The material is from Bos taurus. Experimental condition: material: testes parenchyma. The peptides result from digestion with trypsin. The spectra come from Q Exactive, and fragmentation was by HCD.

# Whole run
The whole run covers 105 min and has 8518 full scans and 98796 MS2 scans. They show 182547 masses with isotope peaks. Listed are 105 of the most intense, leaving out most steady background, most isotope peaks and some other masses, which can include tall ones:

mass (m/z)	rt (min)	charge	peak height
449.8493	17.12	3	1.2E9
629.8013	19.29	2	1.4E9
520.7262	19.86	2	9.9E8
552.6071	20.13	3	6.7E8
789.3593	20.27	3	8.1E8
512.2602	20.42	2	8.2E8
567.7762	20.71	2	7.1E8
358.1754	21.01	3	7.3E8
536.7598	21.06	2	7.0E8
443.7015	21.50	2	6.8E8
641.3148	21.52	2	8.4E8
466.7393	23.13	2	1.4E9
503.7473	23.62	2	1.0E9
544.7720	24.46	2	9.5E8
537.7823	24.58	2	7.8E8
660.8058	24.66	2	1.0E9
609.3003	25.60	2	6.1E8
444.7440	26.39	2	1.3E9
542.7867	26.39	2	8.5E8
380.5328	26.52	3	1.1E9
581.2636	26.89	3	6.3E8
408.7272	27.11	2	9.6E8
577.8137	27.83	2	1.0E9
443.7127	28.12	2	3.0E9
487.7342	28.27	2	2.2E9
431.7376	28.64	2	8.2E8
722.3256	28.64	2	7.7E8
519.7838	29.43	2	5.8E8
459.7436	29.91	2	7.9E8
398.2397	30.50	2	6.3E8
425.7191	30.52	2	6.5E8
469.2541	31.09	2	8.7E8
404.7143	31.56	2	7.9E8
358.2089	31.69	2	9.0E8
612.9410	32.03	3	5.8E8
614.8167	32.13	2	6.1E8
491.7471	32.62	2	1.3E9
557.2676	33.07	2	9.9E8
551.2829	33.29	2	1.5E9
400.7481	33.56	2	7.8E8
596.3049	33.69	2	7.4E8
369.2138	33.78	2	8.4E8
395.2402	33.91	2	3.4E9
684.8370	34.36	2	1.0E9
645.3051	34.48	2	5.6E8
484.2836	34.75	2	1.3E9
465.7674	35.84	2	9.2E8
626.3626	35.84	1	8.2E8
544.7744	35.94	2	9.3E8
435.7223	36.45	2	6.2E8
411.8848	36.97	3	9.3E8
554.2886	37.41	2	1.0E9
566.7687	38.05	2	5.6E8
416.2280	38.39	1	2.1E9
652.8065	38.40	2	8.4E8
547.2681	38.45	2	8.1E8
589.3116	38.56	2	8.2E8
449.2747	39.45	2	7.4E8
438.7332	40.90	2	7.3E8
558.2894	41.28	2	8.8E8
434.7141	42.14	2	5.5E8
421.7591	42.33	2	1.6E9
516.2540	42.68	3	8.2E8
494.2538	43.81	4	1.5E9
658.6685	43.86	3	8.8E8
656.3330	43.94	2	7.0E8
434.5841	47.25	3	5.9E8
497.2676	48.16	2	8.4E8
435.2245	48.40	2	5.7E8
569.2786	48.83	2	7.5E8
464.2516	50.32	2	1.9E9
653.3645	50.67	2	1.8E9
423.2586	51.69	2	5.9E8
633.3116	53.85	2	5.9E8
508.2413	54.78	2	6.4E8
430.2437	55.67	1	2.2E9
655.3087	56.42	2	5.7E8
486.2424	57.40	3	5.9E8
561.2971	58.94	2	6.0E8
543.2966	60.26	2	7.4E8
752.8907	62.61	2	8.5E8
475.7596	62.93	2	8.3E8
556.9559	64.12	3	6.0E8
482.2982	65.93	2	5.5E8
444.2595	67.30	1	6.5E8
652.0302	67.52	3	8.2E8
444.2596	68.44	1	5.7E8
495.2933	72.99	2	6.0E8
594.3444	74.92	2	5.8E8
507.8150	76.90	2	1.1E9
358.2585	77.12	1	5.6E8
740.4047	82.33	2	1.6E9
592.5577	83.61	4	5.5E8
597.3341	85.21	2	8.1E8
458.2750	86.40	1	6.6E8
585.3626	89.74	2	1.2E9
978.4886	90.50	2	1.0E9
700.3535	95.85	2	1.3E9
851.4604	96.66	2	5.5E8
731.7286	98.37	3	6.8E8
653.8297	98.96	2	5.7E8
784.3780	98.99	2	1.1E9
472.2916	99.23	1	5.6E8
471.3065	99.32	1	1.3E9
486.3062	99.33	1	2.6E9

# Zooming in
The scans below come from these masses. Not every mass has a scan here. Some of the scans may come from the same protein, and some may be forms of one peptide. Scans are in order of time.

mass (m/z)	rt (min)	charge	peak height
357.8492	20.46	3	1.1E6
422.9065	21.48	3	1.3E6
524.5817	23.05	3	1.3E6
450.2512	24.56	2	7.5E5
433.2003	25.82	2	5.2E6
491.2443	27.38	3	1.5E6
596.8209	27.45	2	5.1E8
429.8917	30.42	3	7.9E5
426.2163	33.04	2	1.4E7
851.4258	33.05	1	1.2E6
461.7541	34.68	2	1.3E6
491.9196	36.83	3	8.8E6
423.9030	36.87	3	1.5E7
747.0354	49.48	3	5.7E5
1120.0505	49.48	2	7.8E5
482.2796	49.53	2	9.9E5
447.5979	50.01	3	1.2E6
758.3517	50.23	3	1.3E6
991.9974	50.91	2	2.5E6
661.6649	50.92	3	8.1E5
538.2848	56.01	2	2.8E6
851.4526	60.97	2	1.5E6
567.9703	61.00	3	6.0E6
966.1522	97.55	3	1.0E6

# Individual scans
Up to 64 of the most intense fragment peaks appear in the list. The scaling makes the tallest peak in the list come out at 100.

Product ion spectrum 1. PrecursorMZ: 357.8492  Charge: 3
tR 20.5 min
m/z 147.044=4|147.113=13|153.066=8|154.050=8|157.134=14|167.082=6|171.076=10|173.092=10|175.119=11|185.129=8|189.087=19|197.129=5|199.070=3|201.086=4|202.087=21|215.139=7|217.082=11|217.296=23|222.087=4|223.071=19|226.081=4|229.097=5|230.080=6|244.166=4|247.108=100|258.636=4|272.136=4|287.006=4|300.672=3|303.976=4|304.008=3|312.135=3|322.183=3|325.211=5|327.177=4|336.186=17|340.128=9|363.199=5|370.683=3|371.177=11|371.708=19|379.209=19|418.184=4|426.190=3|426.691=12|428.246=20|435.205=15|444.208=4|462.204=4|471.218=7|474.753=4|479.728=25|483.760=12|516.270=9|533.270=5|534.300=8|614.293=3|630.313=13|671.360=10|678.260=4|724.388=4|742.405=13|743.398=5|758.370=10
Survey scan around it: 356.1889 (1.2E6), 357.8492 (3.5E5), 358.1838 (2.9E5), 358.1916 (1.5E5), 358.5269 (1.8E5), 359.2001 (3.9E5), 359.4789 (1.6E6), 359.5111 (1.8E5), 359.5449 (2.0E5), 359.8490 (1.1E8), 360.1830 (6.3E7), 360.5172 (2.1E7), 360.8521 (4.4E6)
Sequence: LAEQNHGFR
Conf.: confident
Source protein: GB1/RHD3-type G domain-containing protein (LOC507055, A0AAF6DMA1)
Ions assigned: y1 = 175.119, y2 = 322.183, y3 = 379.209, y4 = 516.270, y4++ = 258.636, y5 = 630.313, y6 = 758.370, y7++ = 444.208, y8++ = 479.728, b2 = 185.129, y6-NH3++ = 371.177, y7-H2O++ = 435.205, y8-NH3++ = 471.218, a2 = 157.134

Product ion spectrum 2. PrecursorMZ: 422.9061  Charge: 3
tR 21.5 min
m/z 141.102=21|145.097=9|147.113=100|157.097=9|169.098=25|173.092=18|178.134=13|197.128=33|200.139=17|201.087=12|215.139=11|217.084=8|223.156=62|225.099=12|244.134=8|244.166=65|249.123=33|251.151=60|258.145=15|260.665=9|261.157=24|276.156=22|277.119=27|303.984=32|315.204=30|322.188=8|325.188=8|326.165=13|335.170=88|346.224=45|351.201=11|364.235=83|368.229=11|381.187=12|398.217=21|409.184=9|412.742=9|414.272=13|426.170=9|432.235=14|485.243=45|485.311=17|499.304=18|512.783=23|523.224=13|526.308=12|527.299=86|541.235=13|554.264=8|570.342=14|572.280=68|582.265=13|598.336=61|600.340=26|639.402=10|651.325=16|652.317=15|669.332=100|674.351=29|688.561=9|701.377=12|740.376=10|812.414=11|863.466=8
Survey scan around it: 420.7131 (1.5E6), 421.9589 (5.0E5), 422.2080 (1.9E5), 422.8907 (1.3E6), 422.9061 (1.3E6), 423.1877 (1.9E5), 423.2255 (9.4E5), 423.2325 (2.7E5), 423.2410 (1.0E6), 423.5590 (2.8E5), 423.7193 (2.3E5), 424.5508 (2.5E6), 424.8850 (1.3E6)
Sequence: AKPAPTTDAVAPK
Conf.: confident
Source protein: Ribosomal L1 domain-containing protein 1 (RSL1D1, A4FV97)
Ions assigned: y1 = 147.113, y2 = 244.166, y3 = 315.204, y4 = 414.272, y5 = 485.311, y6 = 600.340, y7 = 701.377, y7++ = 351.201, y12++ = 598.336, b2 = 200.139, b4 = 368.229, b7-H2O++ = 325.188
Probable second peptide in the scan: HIIYAPSSHNK (3+, m/z 422.89): b2 = 251.151, y2 = 261.157, b3 = 364.235, y3 = 398.217, b4 = 527.299, y5 = 572.280, y6 = 669.332, y7 = 740.376

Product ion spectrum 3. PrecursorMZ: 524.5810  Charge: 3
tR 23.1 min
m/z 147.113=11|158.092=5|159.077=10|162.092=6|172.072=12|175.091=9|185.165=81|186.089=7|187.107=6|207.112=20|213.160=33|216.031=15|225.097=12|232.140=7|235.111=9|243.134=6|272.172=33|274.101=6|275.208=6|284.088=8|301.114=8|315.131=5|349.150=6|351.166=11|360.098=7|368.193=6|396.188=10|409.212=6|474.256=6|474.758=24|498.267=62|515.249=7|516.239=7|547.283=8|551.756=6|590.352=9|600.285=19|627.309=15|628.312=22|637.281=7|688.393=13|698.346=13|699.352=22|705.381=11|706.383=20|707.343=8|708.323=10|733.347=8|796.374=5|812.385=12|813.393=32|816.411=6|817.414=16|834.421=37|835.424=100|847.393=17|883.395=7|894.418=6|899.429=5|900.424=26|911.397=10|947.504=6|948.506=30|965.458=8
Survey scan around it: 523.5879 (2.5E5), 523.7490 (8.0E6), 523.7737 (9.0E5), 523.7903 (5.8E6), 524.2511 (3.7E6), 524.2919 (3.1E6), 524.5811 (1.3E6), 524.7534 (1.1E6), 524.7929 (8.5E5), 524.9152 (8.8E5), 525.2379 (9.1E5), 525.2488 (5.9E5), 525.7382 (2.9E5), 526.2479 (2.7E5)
Sequence: SADVPHASVAGDSSSGK
Conf.: probable
Source protein: Ubiquitin carboxyl-terminal hydrolase 8 (USP8, Q0IIM6)
Ions assigned: y1 = 147.113, y7 = 637.281, y8 = 708.323, y10 = 894.418, y11 = 965.458, y12++ = 551.756, y13++ = 600.285, y15++ = 707.343, b2 = 159.077, b3 = 274.101, y2-NH3 = 187.107
Probable second peptide in the scan: VLEDSDLKK (2+, m/z 523.79): b2 = 213.160, y2 = 275.208, y5 = 590.352, y6 = 705.381, y7 = 834.421, y8 = 947.504

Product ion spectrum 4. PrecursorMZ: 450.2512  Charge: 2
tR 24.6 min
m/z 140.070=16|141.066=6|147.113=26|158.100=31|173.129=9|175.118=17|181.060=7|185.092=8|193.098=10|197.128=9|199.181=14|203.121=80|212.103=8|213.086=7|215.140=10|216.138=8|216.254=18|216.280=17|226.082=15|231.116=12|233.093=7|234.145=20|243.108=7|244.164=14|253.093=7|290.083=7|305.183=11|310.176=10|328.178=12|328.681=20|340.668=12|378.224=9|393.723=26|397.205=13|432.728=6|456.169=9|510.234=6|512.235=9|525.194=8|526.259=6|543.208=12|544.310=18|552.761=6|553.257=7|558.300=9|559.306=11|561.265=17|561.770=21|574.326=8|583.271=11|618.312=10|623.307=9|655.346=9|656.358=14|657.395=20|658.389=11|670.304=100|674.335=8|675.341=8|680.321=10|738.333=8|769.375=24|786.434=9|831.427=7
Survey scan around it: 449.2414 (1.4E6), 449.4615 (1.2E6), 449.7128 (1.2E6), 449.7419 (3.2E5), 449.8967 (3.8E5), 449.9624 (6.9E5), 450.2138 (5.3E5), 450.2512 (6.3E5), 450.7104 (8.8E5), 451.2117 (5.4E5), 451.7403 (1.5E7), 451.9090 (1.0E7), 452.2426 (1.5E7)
Sequence: NQLSVNPK
Conf.: probable
Source protein: GB1/RHD3-type G domain-containing protein (LOC507055, A0AAF6DMA1)
Ions assigned: y1 = 147.113, y2 = 244.164, y5 = 544.310, y6 = 657.395, b2 = 243.108, b2-NH3 = 226.082
Probable second peptide in the scan: MVSADSYK (2+, m/z 450.71): b2 = 231.116, y2 = 310.176, y4 = 512.235, y5 = 583.271, y6 = 670.304, y7 = 769.375

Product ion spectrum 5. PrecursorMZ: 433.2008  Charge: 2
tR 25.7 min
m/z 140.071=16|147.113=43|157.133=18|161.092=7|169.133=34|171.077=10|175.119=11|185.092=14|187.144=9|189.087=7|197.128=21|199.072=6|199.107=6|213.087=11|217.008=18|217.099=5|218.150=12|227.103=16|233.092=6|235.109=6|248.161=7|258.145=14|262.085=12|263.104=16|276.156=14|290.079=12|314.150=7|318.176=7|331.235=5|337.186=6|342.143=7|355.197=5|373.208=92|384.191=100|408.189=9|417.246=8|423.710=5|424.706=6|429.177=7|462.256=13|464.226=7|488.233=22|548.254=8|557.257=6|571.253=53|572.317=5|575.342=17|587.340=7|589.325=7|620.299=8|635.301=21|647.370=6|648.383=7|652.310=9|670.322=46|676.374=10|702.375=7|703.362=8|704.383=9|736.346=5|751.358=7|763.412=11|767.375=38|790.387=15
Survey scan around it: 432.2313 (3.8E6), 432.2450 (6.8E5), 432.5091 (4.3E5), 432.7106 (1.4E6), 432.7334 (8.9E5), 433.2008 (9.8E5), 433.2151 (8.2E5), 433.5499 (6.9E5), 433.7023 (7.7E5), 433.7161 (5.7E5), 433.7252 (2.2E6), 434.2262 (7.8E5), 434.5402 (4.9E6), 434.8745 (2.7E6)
Sequence: ETFDPEK
Conf.: confident
Source protein: Coatomer subunit alpha (COPA, Q27954)
Ions assigned: y1 = 147.113, y2 = 276.156, y3 = 373.208, y4 = 488.233, y5 = 635.301, y6 = 736.346, y2-H2O = 258.145, y3-H2O = 355.197, b2-H2O = 213.087

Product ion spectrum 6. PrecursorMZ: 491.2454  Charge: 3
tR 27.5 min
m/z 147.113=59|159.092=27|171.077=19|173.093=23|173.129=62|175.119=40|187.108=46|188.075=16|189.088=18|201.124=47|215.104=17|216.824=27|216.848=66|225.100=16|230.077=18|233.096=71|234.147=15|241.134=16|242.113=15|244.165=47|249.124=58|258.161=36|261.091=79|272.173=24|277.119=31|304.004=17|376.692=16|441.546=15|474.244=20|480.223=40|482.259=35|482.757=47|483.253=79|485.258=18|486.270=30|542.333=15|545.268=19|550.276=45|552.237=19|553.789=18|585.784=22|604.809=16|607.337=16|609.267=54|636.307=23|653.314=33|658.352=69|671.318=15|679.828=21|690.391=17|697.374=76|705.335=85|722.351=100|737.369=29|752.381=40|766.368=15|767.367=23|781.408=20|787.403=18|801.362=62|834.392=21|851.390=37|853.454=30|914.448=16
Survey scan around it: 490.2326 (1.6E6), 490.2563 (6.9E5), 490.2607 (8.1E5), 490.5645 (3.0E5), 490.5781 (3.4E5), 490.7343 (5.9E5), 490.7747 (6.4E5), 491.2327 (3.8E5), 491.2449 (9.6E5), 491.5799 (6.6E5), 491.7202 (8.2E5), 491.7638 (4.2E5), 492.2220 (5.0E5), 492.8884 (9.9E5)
Sequence: LSTAANIGHM(ox)DTPK
Conf.: confident
Source protein: Solute carrier family 41 member (SLC41A1, A0AAA9SR46)
Ions assigned: y1 = 147.113, y2 = 244.165, y7 = 801.362, y8 = 914.448, y11++ = 585.784, y12++ = 636.307, y13++ = 679.828, b2 = 201.124, y11-CH4SO++ = 553.789, y13-NH3++ = 671.318, a2 = 173.129
Probable second peptide in the scan: MELEAM(ox)SR (2+, m/z 491.72): y1 = 175.119, b2 = 261.091, y4 = 480.223, y5 = 609.267, y6 = 722.351, y7 = 851.390

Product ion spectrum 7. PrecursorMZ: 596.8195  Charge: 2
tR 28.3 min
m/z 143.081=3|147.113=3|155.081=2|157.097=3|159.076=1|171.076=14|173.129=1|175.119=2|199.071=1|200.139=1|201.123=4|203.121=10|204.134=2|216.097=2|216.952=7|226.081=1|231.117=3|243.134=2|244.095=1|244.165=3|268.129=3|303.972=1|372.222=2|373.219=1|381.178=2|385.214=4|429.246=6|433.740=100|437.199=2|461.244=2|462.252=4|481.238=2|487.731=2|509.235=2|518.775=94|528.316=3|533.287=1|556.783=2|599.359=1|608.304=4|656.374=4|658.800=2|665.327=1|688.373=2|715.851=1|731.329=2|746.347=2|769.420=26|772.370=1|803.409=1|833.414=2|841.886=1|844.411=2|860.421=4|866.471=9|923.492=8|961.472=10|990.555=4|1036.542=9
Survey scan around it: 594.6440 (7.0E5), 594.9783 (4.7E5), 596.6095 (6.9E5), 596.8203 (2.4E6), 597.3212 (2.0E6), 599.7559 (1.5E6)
Sequence: VGGLGPPQDPAGK
Conf.: likely
Source protein: Interactor of little elongation complex ELL subunit 1 (ICE1, A0AAA9SPJ5), if the peptide is right
Ions assigned: y1 = 147.113, y2 = 204.134, y4 = 372.222, y11 = 1036.542, y11++ = 518.775, b2 = 157.097, b8-H2O = 688.373, b9-H2O = 803.409, internal PQDPA = 509.235

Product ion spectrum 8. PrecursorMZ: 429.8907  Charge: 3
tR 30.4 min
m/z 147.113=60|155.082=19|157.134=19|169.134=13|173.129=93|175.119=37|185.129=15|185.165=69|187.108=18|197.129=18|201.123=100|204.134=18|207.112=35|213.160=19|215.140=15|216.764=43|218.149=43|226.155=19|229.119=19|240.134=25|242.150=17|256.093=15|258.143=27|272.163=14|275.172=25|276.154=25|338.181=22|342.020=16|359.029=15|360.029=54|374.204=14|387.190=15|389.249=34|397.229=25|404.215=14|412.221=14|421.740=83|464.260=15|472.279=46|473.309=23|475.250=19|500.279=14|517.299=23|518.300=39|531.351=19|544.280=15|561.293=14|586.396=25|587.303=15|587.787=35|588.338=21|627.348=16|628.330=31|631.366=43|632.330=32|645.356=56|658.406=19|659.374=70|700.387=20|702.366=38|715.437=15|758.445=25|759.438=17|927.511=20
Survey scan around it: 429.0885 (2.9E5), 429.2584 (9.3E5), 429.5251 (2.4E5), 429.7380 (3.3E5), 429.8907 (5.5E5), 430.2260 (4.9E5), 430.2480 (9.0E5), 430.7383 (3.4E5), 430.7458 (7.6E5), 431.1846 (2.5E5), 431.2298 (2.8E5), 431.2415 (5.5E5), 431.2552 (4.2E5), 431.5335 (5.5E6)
Sequence: LSC(cam)PKPDITEK
Conf.: confident
Source protein: Actin filament-associated protein 1-like 2 (AFAP1L2, Q17R10)
Ions assigned: y1 = 147.113, y2 = 276.154, y6 = 702.366, y8 = 927.511, y8++ = 464.260, y9++ = 544.280, y10++ = 587.787, b2 = 201.123, y2-H2O = 258.143, y4-H2O = 472.279, y5-H2O = 587.303, a2 = 173.129
Probable second peptide in the scan: GSELVVAGK (2+, m/z 430.25): y2 = 204.134, y3 = 275.172, b4 = 387.190, y5 = 473.309, y7 = 715.437

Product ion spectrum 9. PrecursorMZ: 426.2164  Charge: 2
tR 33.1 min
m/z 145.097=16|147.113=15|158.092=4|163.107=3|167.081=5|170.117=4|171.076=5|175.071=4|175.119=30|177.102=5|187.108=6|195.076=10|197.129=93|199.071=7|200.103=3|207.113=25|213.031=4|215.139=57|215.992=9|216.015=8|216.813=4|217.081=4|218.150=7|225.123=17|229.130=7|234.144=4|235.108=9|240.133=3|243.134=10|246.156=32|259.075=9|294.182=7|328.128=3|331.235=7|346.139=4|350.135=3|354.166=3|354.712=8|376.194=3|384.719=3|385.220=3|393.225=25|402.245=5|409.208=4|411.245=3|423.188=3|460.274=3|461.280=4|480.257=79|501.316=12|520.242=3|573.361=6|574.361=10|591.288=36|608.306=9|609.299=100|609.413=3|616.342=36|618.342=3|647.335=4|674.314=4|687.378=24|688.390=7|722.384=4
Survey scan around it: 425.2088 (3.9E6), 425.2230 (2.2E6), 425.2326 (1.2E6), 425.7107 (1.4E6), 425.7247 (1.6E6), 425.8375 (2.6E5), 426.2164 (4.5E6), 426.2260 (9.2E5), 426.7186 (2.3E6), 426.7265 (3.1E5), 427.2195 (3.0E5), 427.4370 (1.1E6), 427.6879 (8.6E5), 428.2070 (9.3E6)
Sequence: EIESFAR
Conf.: confident
Source protein: Glutathione peroxidase 7 (GPX7, A6QLY2)
Ions assigned: y1 = 175.119, y2 = 246.156, y3 = 393.225, y4 = 480.257, y5 = 609.299, y6 = 722.384, b2 = 243.134, y1-NH3 = 158.092, y2-NH3 = 229.130, y3-NH3 = 376.194, y5-H2O = 591.288, b2-H2O = 225.123, b3-H2O = 354.166, a2 = 215.139, internal ES-H2O = 199.071, internal SF-CO = 207.113, internal ES = 217.081, internal SF = 235.108

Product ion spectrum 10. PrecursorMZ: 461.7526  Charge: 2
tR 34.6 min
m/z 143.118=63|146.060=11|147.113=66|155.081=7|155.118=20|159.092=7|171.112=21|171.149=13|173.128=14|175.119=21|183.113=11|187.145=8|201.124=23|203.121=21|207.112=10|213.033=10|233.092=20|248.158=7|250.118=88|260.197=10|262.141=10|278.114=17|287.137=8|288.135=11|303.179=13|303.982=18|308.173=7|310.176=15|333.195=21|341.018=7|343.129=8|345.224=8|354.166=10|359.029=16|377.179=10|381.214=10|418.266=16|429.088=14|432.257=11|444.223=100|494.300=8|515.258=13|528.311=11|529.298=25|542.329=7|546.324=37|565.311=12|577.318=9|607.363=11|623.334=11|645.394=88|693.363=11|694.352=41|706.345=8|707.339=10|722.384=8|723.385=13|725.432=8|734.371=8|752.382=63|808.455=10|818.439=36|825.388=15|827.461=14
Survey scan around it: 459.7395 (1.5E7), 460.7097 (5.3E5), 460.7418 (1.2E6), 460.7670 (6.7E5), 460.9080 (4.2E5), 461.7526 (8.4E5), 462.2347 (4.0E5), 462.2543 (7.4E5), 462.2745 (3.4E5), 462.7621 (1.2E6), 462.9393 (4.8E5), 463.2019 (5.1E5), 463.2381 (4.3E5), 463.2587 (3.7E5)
Sequence: NYVQSALK
Conf.: confident
Source protein: Ubiquitin carboxyl-terminal hydrolase 8 (USP8, Q0IIM6)
Ions assigned: y1 = 147.113, y2 = 260.197, y4 = 418.266, y5 = 546.324, y6 = 645.394, y7 = 808.455, b2 = 278.114, b3 = 377.179, y4-NH3++ = 201.124, y5-H2O = 528.311, y5-NH3 = 529.298, a2 = 250.118, internal QSA = 287.137

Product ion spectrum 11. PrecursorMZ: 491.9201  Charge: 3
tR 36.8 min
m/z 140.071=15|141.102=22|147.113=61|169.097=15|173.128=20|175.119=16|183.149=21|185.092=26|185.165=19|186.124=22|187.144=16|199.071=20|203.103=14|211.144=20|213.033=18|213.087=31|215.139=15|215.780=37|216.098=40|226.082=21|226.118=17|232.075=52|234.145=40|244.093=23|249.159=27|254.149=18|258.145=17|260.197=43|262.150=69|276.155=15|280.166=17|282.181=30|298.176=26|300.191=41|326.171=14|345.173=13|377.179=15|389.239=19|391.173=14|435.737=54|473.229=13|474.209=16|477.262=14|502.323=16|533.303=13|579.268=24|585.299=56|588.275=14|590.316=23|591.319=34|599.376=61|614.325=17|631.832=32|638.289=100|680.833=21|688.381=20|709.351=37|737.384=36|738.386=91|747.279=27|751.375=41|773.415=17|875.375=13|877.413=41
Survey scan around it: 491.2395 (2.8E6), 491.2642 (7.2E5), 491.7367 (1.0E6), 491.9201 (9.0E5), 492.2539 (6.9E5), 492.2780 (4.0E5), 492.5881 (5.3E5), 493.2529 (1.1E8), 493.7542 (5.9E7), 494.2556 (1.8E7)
Sequence: LVNTSGFNM(ox)SFLK
Conf.: possible
Source protein: Voltage-dependent R-type calcium channel subunit alpha (CACNA1E, F1MP22), if the peptide is right
Ions assigned: y1 = 147.113, y2 = 260.197, y12++ = 680.833, y4-NH3 = 477.262, a2 = 185.165

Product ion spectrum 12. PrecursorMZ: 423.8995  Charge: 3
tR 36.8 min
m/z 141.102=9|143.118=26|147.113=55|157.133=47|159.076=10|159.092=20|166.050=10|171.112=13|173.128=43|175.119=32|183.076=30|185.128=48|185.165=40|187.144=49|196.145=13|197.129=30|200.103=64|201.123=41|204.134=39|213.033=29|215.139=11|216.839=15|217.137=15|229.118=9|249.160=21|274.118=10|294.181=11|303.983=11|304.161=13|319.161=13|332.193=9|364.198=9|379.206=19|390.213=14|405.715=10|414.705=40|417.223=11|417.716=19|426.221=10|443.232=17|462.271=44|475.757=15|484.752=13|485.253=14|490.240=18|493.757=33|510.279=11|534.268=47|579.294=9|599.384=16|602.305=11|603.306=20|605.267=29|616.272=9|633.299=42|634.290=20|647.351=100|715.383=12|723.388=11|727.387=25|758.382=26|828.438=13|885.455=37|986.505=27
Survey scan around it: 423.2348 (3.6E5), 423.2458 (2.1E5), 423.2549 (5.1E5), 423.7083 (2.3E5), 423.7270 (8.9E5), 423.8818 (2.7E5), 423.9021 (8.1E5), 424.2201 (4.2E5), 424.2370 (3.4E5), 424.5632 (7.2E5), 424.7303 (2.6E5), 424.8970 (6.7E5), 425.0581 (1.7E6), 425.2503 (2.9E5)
Sequence: IAVTGTGAHPAFK
Conf.: probable
Source protein: Glutathione peroxidase 7 (GPX7, A6QLY2)
Ions assigned: y1 = 147.113, y2 = 294.181, y4 = 462.271, y7 = 727.387, y7++ = 364.198, y8 = 828.438, y9 = 885.455, y9++ = 443.232, y10 = 986.505, y10++ = 493.757, b2 = 185.128, y8-H2O++ = 405.715, y10-H2O++ = 484.752, a2 = 157.133, y10-H2O++ isotope = 485.253

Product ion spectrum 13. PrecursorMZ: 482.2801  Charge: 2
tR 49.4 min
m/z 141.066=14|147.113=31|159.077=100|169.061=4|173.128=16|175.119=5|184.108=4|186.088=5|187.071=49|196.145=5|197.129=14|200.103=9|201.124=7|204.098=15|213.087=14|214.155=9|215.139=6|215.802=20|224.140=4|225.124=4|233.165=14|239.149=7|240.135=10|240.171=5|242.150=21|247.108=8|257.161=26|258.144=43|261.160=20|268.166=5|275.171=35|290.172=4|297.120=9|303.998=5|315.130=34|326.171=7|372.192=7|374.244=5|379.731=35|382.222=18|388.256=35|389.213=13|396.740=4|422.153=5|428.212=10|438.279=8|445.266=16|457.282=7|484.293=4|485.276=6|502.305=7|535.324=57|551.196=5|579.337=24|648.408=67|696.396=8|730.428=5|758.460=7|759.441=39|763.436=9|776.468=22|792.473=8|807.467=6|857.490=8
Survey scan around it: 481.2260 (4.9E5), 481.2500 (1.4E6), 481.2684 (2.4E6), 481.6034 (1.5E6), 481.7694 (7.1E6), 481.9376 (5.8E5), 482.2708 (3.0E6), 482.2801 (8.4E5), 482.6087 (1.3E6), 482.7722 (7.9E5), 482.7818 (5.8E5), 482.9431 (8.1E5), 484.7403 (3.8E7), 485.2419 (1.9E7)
Sequence: SLPDLPPPK
Conf.: probable
Source protein: Actin filament-associated protein 1-like 2 (AFAP1L2, Q17R10)
Ions assigned: y1 = 147.113, y7 = 763.436, y7++ = 382.222, b2 = 201.124, a2 = 173.128
Probable second peptide in the scan: DAQLFIQK (2+, m/z 481.77): b2 = 187.071, y2 = 275.171, b3 = 315.130, y3 = 388.256, b4 = 428.212, y4 = 535.324, y5 = 648.408, y6 = 776.468

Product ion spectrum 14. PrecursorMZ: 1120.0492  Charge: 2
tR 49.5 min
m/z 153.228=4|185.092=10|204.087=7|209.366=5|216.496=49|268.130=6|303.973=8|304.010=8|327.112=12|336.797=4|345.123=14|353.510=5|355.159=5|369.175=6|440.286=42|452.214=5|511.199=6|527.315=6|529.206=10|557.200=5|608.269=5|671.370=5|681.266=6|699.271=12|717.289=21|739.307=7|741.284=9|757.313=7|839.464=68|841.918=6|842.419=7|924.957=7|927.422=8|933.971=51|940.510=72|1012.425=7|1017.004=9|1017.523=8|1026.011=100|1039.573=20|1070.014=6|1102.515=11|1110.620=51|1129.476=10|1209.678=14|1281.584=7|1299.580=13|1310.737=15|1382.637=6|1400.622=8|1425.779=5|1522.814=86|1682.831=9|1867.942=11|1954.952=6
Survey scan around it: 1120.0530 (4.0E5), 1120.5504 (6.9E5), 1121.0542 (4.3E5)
Sequence: TSPSPSC(cam)PDTVAVTPAGSSPPVK
Conf.: confident
Source protein: Actin filament-associated protein 1-like 2 (AFAP1L2, Q17R10)
Ions assigned: y4 = 440.286, y5 = 527.315, y7 = 671.370, y9 = 839.464, y10 = 940.510, y11 = 1039.573, y12 = 1110.620, y13 = 1209.678, y14 = 1310.737, y15 = 1425.779, y16 = 1522.814, y17 = 1682.831, y17++ = 841.918, y19++ = 933.971, y21++ = 1026.011, b7 = 717.289, b11 = 1129.476, b13 = 1299.580, b14 = 1400.622, y19-H2O++ = 924.957, y21-H2O++ = 1017.004, b3-H2O = 268.130, b4-H2O = 355.159, b5-H2O = 452.214, b7-H2O = 699.271, b13-H2O = 1281.584, b14-H2O = 1382.637, internal SP = 185.092, internal PSC(cam)-H2O = 327.112, internal PSC(cam) = 345.123, internal SPSP = 369.175, internal PSPSC(cam) = 529.206, internal PSC(cam)PD = 557.200, y17++ isotope = 842.419

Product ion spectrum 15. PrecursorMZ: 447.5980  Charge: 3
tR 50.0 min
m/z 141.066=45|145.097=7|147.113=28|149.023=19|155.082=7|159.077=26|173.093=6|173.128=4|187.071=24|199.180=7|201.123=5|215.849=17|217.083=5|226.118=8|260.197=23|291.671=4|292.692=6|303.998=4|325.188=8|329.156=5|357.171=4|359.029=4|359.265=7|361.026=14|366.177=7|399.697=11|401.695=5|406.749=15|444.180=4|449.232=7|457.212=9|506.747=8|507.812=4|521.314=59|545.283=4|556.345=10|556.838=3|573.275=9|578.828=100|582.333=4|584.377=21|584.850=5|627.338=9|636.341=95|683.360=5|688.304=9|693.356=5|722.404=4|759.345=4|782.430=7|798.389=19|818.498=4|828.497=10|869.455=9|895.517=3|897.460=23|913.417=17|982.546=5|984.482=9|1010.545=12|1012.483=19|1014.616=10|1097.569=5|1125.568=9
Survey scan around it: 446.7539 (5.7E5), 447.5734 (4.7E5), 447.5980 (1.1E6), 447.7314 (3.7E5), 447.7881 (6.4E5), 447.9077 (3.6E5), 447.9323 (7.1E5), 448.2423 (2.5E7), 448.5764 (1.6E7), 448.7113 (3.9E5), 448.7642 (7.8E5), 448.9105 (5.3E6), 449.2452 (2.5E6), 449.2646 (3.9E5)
Sequence: DAGLKNGVPAVGLK at M+2
Conf.: possible
Source protein: Coatomer subunit alpha (COPA, Q27954), if the peptide is right
Ions assigned: y1 = 147.113, y2 = 260.197, y6 = 584.377, y6++ = 292.692, b2 = 187.071, a2 = 159.077

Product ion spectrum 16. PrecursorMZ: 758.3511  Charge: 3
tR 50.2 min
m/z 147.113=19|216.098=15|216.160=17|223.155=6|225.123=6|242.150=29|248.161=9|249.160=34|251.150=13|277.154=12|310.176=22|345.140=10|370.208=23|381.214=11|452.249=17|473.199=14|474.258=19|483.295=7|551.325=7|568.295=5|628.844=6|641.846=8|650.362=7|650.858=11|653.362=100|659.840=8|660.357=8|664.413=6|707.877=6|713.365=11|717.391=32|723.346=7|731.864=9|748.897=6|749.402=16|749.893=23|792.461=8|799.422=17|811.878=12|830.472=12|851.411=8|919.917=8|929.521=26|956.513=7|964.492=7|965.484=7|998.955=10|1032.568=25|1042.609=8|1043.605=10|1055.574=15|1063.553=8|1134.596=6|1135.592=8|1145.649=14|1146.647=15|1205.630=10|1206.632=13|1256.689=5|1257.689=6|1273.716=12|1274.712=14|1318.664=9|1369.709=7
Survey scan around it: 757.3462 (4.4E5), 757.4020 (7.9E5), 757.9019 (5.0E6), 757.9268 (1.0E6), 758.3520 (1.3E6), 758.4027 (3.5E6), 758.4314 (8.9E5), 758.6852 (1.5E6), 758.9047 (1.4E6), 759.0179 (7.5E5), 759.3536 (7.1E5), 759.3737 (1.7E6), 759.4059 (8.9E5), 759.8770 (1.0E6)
Sequence: YLSASEC(cam)GSPIDGHPEVPETK
Conf.: probable
Source protein: Actin filament-associated protein 1-like 2 (AFAP1L2, Q17R10)
Ions assigned: y1 = 147.113, y2 = 248.161, y4 = 474.258, y7 = 799.422, y12 = 1318.664, y12++ = 659.840, y14++ = 731.864, y15++ = 811.878, y17++ = 919.917, y19++ = 998.955, b2 = 277.154, y14-NH3++ = 723.346, a2 = 249.160
Probable second peptide in the scan: TNEQIHQLVAAYK (2+, m/z 757.90): b2 = 216.098, y2 = 310.176, b3 = 345.140, y3 = 381.214, y4 = 452.249, b4 = 473.199, y7 = 792.461, y8 = 929.521, b8 = 964.492, y9 = 1042.609, b9 = 1063.553, b10 = 1134.596, b11 = 1205.630

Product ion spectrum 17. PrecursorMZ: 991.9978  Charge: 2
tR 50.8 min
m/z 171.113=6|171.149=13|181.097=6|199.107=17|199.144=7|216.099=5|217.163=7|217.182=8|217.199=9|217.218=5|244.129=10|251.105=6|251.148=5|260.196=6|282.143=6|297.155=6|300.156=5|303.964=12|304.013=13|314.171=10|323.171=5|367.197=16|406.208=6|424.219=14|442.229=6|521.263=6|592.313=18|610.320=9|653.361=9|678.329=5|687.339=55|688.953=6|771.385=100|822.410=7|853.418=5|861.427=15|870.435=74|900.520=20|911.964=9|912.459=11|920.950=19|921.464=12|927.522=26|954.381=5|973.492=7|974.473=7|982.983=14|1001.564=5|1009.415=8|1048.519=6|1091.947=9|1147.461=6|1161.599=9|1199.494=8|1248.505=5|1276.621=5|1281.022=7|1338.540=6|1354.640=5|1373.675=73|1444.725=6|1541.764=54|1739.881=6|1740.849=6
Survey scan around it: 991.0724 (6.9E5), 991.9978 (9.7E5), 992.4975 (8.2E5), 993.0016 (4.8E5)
Sequence: AATPTPAPDC(cam)TPVNSATALK
Conf.: confident
Source protein: Actin filament-associated protein 1-like 2 (AFAP1L2, Q17R10)
Ions assigned: y2 = 260.196, y9 = 900.520, y10 = 1001.564, y11 = 1161.599, y12 = 1276.621, y13 = 1373.675, y13++ = 687.339, y14 = 1444.725, y15 = 1541.764, y15++ = 771.385, y17 = 1739.881, y17++ = 870.435, y18++ = 920.950, b3 = 244.129, b5 = 442.229, b7 = 610.320, b9 = 822.410, y13-H2O++ = 678.329, y17-H2O++ = 861.427, y18-H2O++ = 911.964, y18-NH3++ = 912.459, b4-H2O = 323.171, b5-H2O = 424.219, b7-H2O = 592.313, p-H2O++ = 982.983, internal TP-CO = 171.113, internal TP-H2O = 181.097, internal TP = 199.107, internal TPT-H2O = 282.143, internal TPT = 300.156, internal PTPA = 367.197

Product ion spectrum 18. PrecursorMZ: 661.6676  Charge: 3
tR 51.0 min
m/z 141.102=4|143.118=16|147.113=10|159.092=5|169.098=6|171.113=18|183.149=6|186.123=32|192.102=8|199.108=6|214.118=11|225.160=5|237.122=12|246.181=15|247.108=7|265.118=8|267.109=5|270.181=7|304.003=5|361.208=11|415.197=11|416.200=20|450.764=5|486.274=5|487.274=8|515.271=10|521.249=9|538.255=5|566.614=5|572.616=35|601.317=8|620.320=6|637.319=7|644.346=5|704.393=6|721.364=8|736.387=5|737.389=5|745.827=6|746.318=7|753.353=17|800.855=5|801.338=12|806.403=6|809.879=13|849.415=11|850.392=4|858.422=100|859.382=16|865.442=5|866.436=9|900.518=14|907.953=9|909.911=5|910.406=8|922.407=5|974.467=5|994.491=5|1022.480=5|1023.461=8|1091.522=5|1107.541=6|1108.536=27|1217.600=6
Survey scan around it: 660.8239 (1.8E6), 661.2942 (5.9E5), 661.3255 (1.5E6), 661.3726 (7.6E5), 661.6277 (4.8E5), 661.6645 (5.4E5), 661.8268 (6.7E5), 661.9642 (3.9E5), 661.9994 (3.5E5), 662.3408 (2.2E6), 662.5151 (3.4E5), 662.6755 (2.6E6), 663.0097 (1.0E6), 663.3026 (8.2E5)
Sequence: AATPTPAPDC(cam)TPVNSATALK
Conf.: possible
Source protein: Actin filament-associated protein 1-like 2 (AFAP1L2, Q17R10), if the peptide is right
Ions assigned: y1 = 147.113, y7 = 704.393, y9 = 900.518, y9++ = 450.764

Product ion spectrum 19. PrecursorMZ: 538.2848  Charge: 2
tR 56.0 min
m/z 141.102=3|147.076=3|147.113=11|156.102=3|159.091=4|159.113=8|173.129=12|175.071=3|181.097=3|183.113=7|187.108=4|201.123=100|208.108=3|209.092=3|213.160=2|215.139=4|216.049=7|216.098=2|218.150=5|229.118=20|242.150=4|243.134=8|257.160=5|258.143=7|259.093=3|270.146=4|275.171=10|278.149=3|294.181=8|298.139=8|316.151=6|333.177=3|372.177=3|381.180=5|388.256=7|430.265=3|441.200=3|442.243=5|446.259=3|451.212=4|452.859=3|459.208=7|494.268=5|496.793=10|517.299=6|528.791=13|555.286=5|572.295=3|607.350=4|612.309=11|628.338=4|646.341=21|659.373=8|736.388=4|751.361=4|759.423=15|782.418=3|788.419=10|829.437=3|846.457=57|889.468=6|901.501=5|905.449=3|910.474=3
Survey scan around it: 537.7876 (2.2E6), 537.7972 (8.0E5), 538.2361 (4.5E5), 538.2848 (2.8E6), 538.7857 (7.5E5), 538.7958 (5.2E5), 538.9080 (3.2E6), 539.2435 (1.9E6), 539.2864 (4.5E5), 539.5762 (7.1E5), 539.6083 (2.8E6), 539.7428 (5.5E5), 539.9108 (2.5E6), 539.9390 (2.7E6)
Sequence: SSLENVLDAK
Conf.: probable
Source protein: Ubiquitin carboxyl-terminal hydrolase 8 (USP8, Q0IIM6)
Ions assigned: y1 = 147.113, y2 = 218.150, y3 = 333.177, y4 = 446.259, y6 = 659.373, y7 = 788.419, y8 = 901.501, b2 = 175.071, y2-NH3 = 201.123, y3-NH3 = 316.151, y8-H2O++ = 442.243, b3-H2O = 270.146, a2 = 147.076
Probable second peptide in the scan: DLSLEEIQK (2+, m/z 537.79): b2 = 229.118, y2 = 275.171, y3 = 388.256, y4 = 517.299, y5 = 646.341, y6 = 759.423, y7 = 846.457

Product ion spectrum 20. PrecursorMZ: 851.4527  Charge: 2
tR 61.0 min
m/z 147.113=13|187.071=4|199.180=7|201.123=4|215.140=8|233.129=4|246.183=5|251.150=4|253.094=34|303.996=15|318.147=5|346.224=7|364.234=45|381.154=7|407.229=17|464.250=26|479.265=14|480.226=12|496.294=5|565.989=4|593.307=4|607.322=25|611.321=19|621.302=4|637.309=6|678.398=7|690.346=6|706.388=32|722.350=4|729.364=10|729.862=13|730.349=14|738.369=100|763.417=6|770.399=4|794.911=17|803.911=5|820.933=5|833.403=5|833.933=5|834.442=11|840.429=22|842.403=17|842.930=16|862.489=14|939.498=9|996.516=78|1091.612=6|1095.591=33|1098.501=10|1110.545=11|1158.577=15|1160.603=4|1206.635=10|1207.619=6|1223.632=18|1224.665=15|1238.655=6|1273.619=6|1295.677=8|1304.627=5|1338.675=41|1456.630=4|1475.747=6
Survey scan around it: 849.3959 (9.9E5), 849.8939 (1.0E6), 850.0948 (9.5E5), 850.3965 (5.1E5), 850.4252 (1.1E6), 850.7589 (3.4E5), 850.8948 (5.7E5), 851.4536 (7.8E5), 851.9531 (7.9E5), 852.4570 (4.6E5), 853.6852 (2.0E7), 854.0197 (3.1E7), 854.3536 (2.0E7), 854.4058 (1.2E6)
Sequence: LLHDQVGVTQFGPYK
Conf.: confident
Source protein: Coatomer subunit alpha (COPA, Q27954)
Ions assigned: y1 = 147.113, y3 = 407.229, y4 = 464.250, y5 = 611.321, y7 = 840.429, y8 = 939.498, y9 = 996.516, y10 = 1095.591, y11 = 1223.632, y12 = 1338.675, y13 = 1475.747, y13++ = 738.369, y14++ = 794.911, b3 = 364.234, b4 = 479.265, b5 = 607.322, b6 = 706.388, b7 = 763.417, b8 = 862.489, b11 = 1238.655, b12 = 1295.677, y6-NH3 = 722.350, y11-NH3 = 1206.635, y13-H2O++ = 729.364, y13-NH3++ = 729.862, b3-H2O = 346.224, a2 = 199.180, a6 = 678.398, p-NH3++ = 842.930, internal VT = 201.123, internal LH = 251.150, internal HD = 253.094, internal GPY = 318.147, internal HDQ = 381.154

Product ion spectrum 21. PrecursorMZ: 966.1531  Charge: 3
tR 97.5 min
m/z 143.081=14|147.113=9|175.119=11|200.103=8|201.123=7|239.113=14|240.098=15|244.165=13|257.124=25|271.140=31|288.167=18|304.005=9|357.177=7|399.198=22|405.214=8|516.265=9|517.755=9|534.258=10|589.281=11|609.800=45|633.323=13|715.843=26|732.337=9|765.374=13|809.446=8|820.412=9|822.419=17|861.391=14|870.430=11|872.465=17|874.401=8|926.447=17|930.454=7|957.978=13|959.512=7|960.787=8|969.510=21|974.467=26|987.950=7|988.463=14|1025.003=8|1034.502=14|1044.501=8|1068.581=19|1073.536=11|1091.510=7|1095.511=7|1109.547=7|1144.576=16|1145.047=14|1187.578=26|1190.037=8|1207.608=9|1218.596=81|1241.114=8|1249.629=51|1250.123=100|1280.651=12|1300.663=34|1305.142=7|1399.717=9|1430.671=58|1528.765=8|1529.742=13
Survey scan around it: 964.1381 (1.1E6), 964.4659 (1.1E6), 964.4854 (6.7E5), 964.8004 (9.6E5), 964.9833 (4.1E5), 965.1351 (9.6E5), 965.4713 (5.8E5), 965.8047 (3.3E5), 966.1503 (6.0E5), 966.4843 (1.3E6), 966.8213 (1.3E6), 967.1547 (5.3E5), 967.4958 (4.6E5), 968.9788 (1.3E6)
Sequence: AAQQPLSLLGC(cam)EVVPDPSPDHLYSFR
Conf.: probable
Source protein: Actin filament-associated protein 1-like 2 (AFAP1L2, Q17R10)
Ions assigned: y1 = 175.119, y6 = 822.419, y8 = 1034.502, y8++ = 517.755, y10 = 1218.596, y10++ = 609.800, y12 = 1430.671, y12++ = 715.843, y13 = 1529.742, y13++ = 765.374, y17++ = 987.950, y18++ = 1044.501, y20++ = 1144.576, y22++ = 1249.629, b2 = 143.081, b3 = 271.140, b4 = 399.198, b8 = 809.446, y15-H2O++ = 870.430, y22-NH3++ = 1241.114, y23-NH3++ = 1305.142, internal AQ = 200.103, internal LS = 201.123, internal QQ = 257.124, y22++ isotope = 1250.123

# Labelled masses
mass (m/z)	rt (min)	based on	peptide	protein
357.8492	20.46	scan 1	LAEQNHGFR	GB1/RHD3-type G domain-containing protein (A0AAF6DMA1)
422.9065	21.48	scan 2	AKPAPTTDAVAPK	RSL1D1
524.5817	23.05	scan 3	SADVPHASVAGDSSSGK	USP8
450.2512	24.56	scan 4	NQLSVNPK	GB1/RHD3-type G domain-containing protein (A0AAF6DMA1)
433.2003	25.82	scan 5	ETFDPEK	COPA
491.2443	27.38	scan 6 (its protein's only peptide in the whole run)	LSTAANIGHM(ox)DTPK	SLC41A1 (rests on one peptide)
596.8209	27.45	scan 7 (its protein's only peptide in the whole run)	VGGLGPPQDPAGK (uncertain)	ICE1, if the peptide is right (rests on one peptide)
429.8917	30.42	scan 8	LSC(cam)PKPDITEK	AFAP1L2
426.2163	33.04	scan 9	EIESFAR	GPX7
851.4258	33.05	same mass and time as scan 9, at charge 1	EIESFAR	GPX7
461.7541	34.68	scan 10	NYVQSALK	USP8
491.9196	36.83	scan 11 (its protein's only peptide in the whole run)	LVNTSGFNM(ox)SFLK (uncertain)	CACNA1E, if the peptide is right (rests on one peptide)
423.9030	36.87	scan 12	IAVTGTGAHPAFK	GPX7
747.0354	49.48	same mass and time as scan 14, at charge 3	TSPSPSC(cam)PDTVAVTPAGSSPPVK	AFAP1L2
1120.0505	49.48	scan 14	TSPSPSC(cam)PDTVAVTPAGSSPPVK	AFAP1L2
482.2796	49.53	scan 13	SLPDLPPPK	AFAP1L2
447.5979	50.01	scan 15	DAGLKNGVPAVGLK at M+2 (only a guess)	COPA, if the peptide is right
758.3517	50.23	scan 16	YLSASEC(cam)GSPIDGHPEVPETK	AFAP1L2
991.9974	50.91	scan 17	AATPTPAPDC(cam)TPVNSATALK	AFAP1L2
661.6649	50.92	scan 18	AATPTPAPDC(cam)TPVNSATALK (uncertain)	AFAP1L2, if the peptide is right
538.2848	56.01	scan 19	SSLENVLDAK	USP8
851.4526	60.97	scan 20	LLHDQVGVTQFGPYK	COPA
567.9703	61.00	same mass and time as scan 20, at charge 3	LLHDQVGVTQFGPYK	COPA
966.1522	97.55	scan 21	AAQQPLSLLGC(cam)EVVPDPSPDHLYSFR	AFAP1L2

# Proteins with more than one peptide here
- Scans 1 and 4: 2 peptides of GB1/RHD3-type G domain-containing protein (LOC507055, A0AAF6DMA1). These scans cover residues 64-71 and 103-111 of its 660 residues.
- Scans 3, 10 and 19: 3 peptides of Ubiquitin carboxyl-terminal hydrolase 8 (USP8, Q0IIM6). These scans cover residues 35-42, 152-161 and 582-598 of its 1085 residues.
- Scans 5 and 20: 2 peptides of Coatomer subunit alpha (COPA, Q27954). These scans cover residues 776-782 and 942-956 of its 1224 residues. Scan 15 may belong here too.
- Scans 8, 13, 14, 16, 17 and 21: 6 peptides of Actin filament-associated protein 1-like 2 (AFAP1L2, Q17R10). These scans cover residues 96-104, 290-321, 391-416, 621-643 and 771-790 of its 817 residues. Scan 18 may belong here too.
- Scans 9 and 12: 2 peptides of Glutathione peroxidase 7 (GPX7, A6QLY2). These scans cover residues 98-104 and 117-129 of its 186 residues.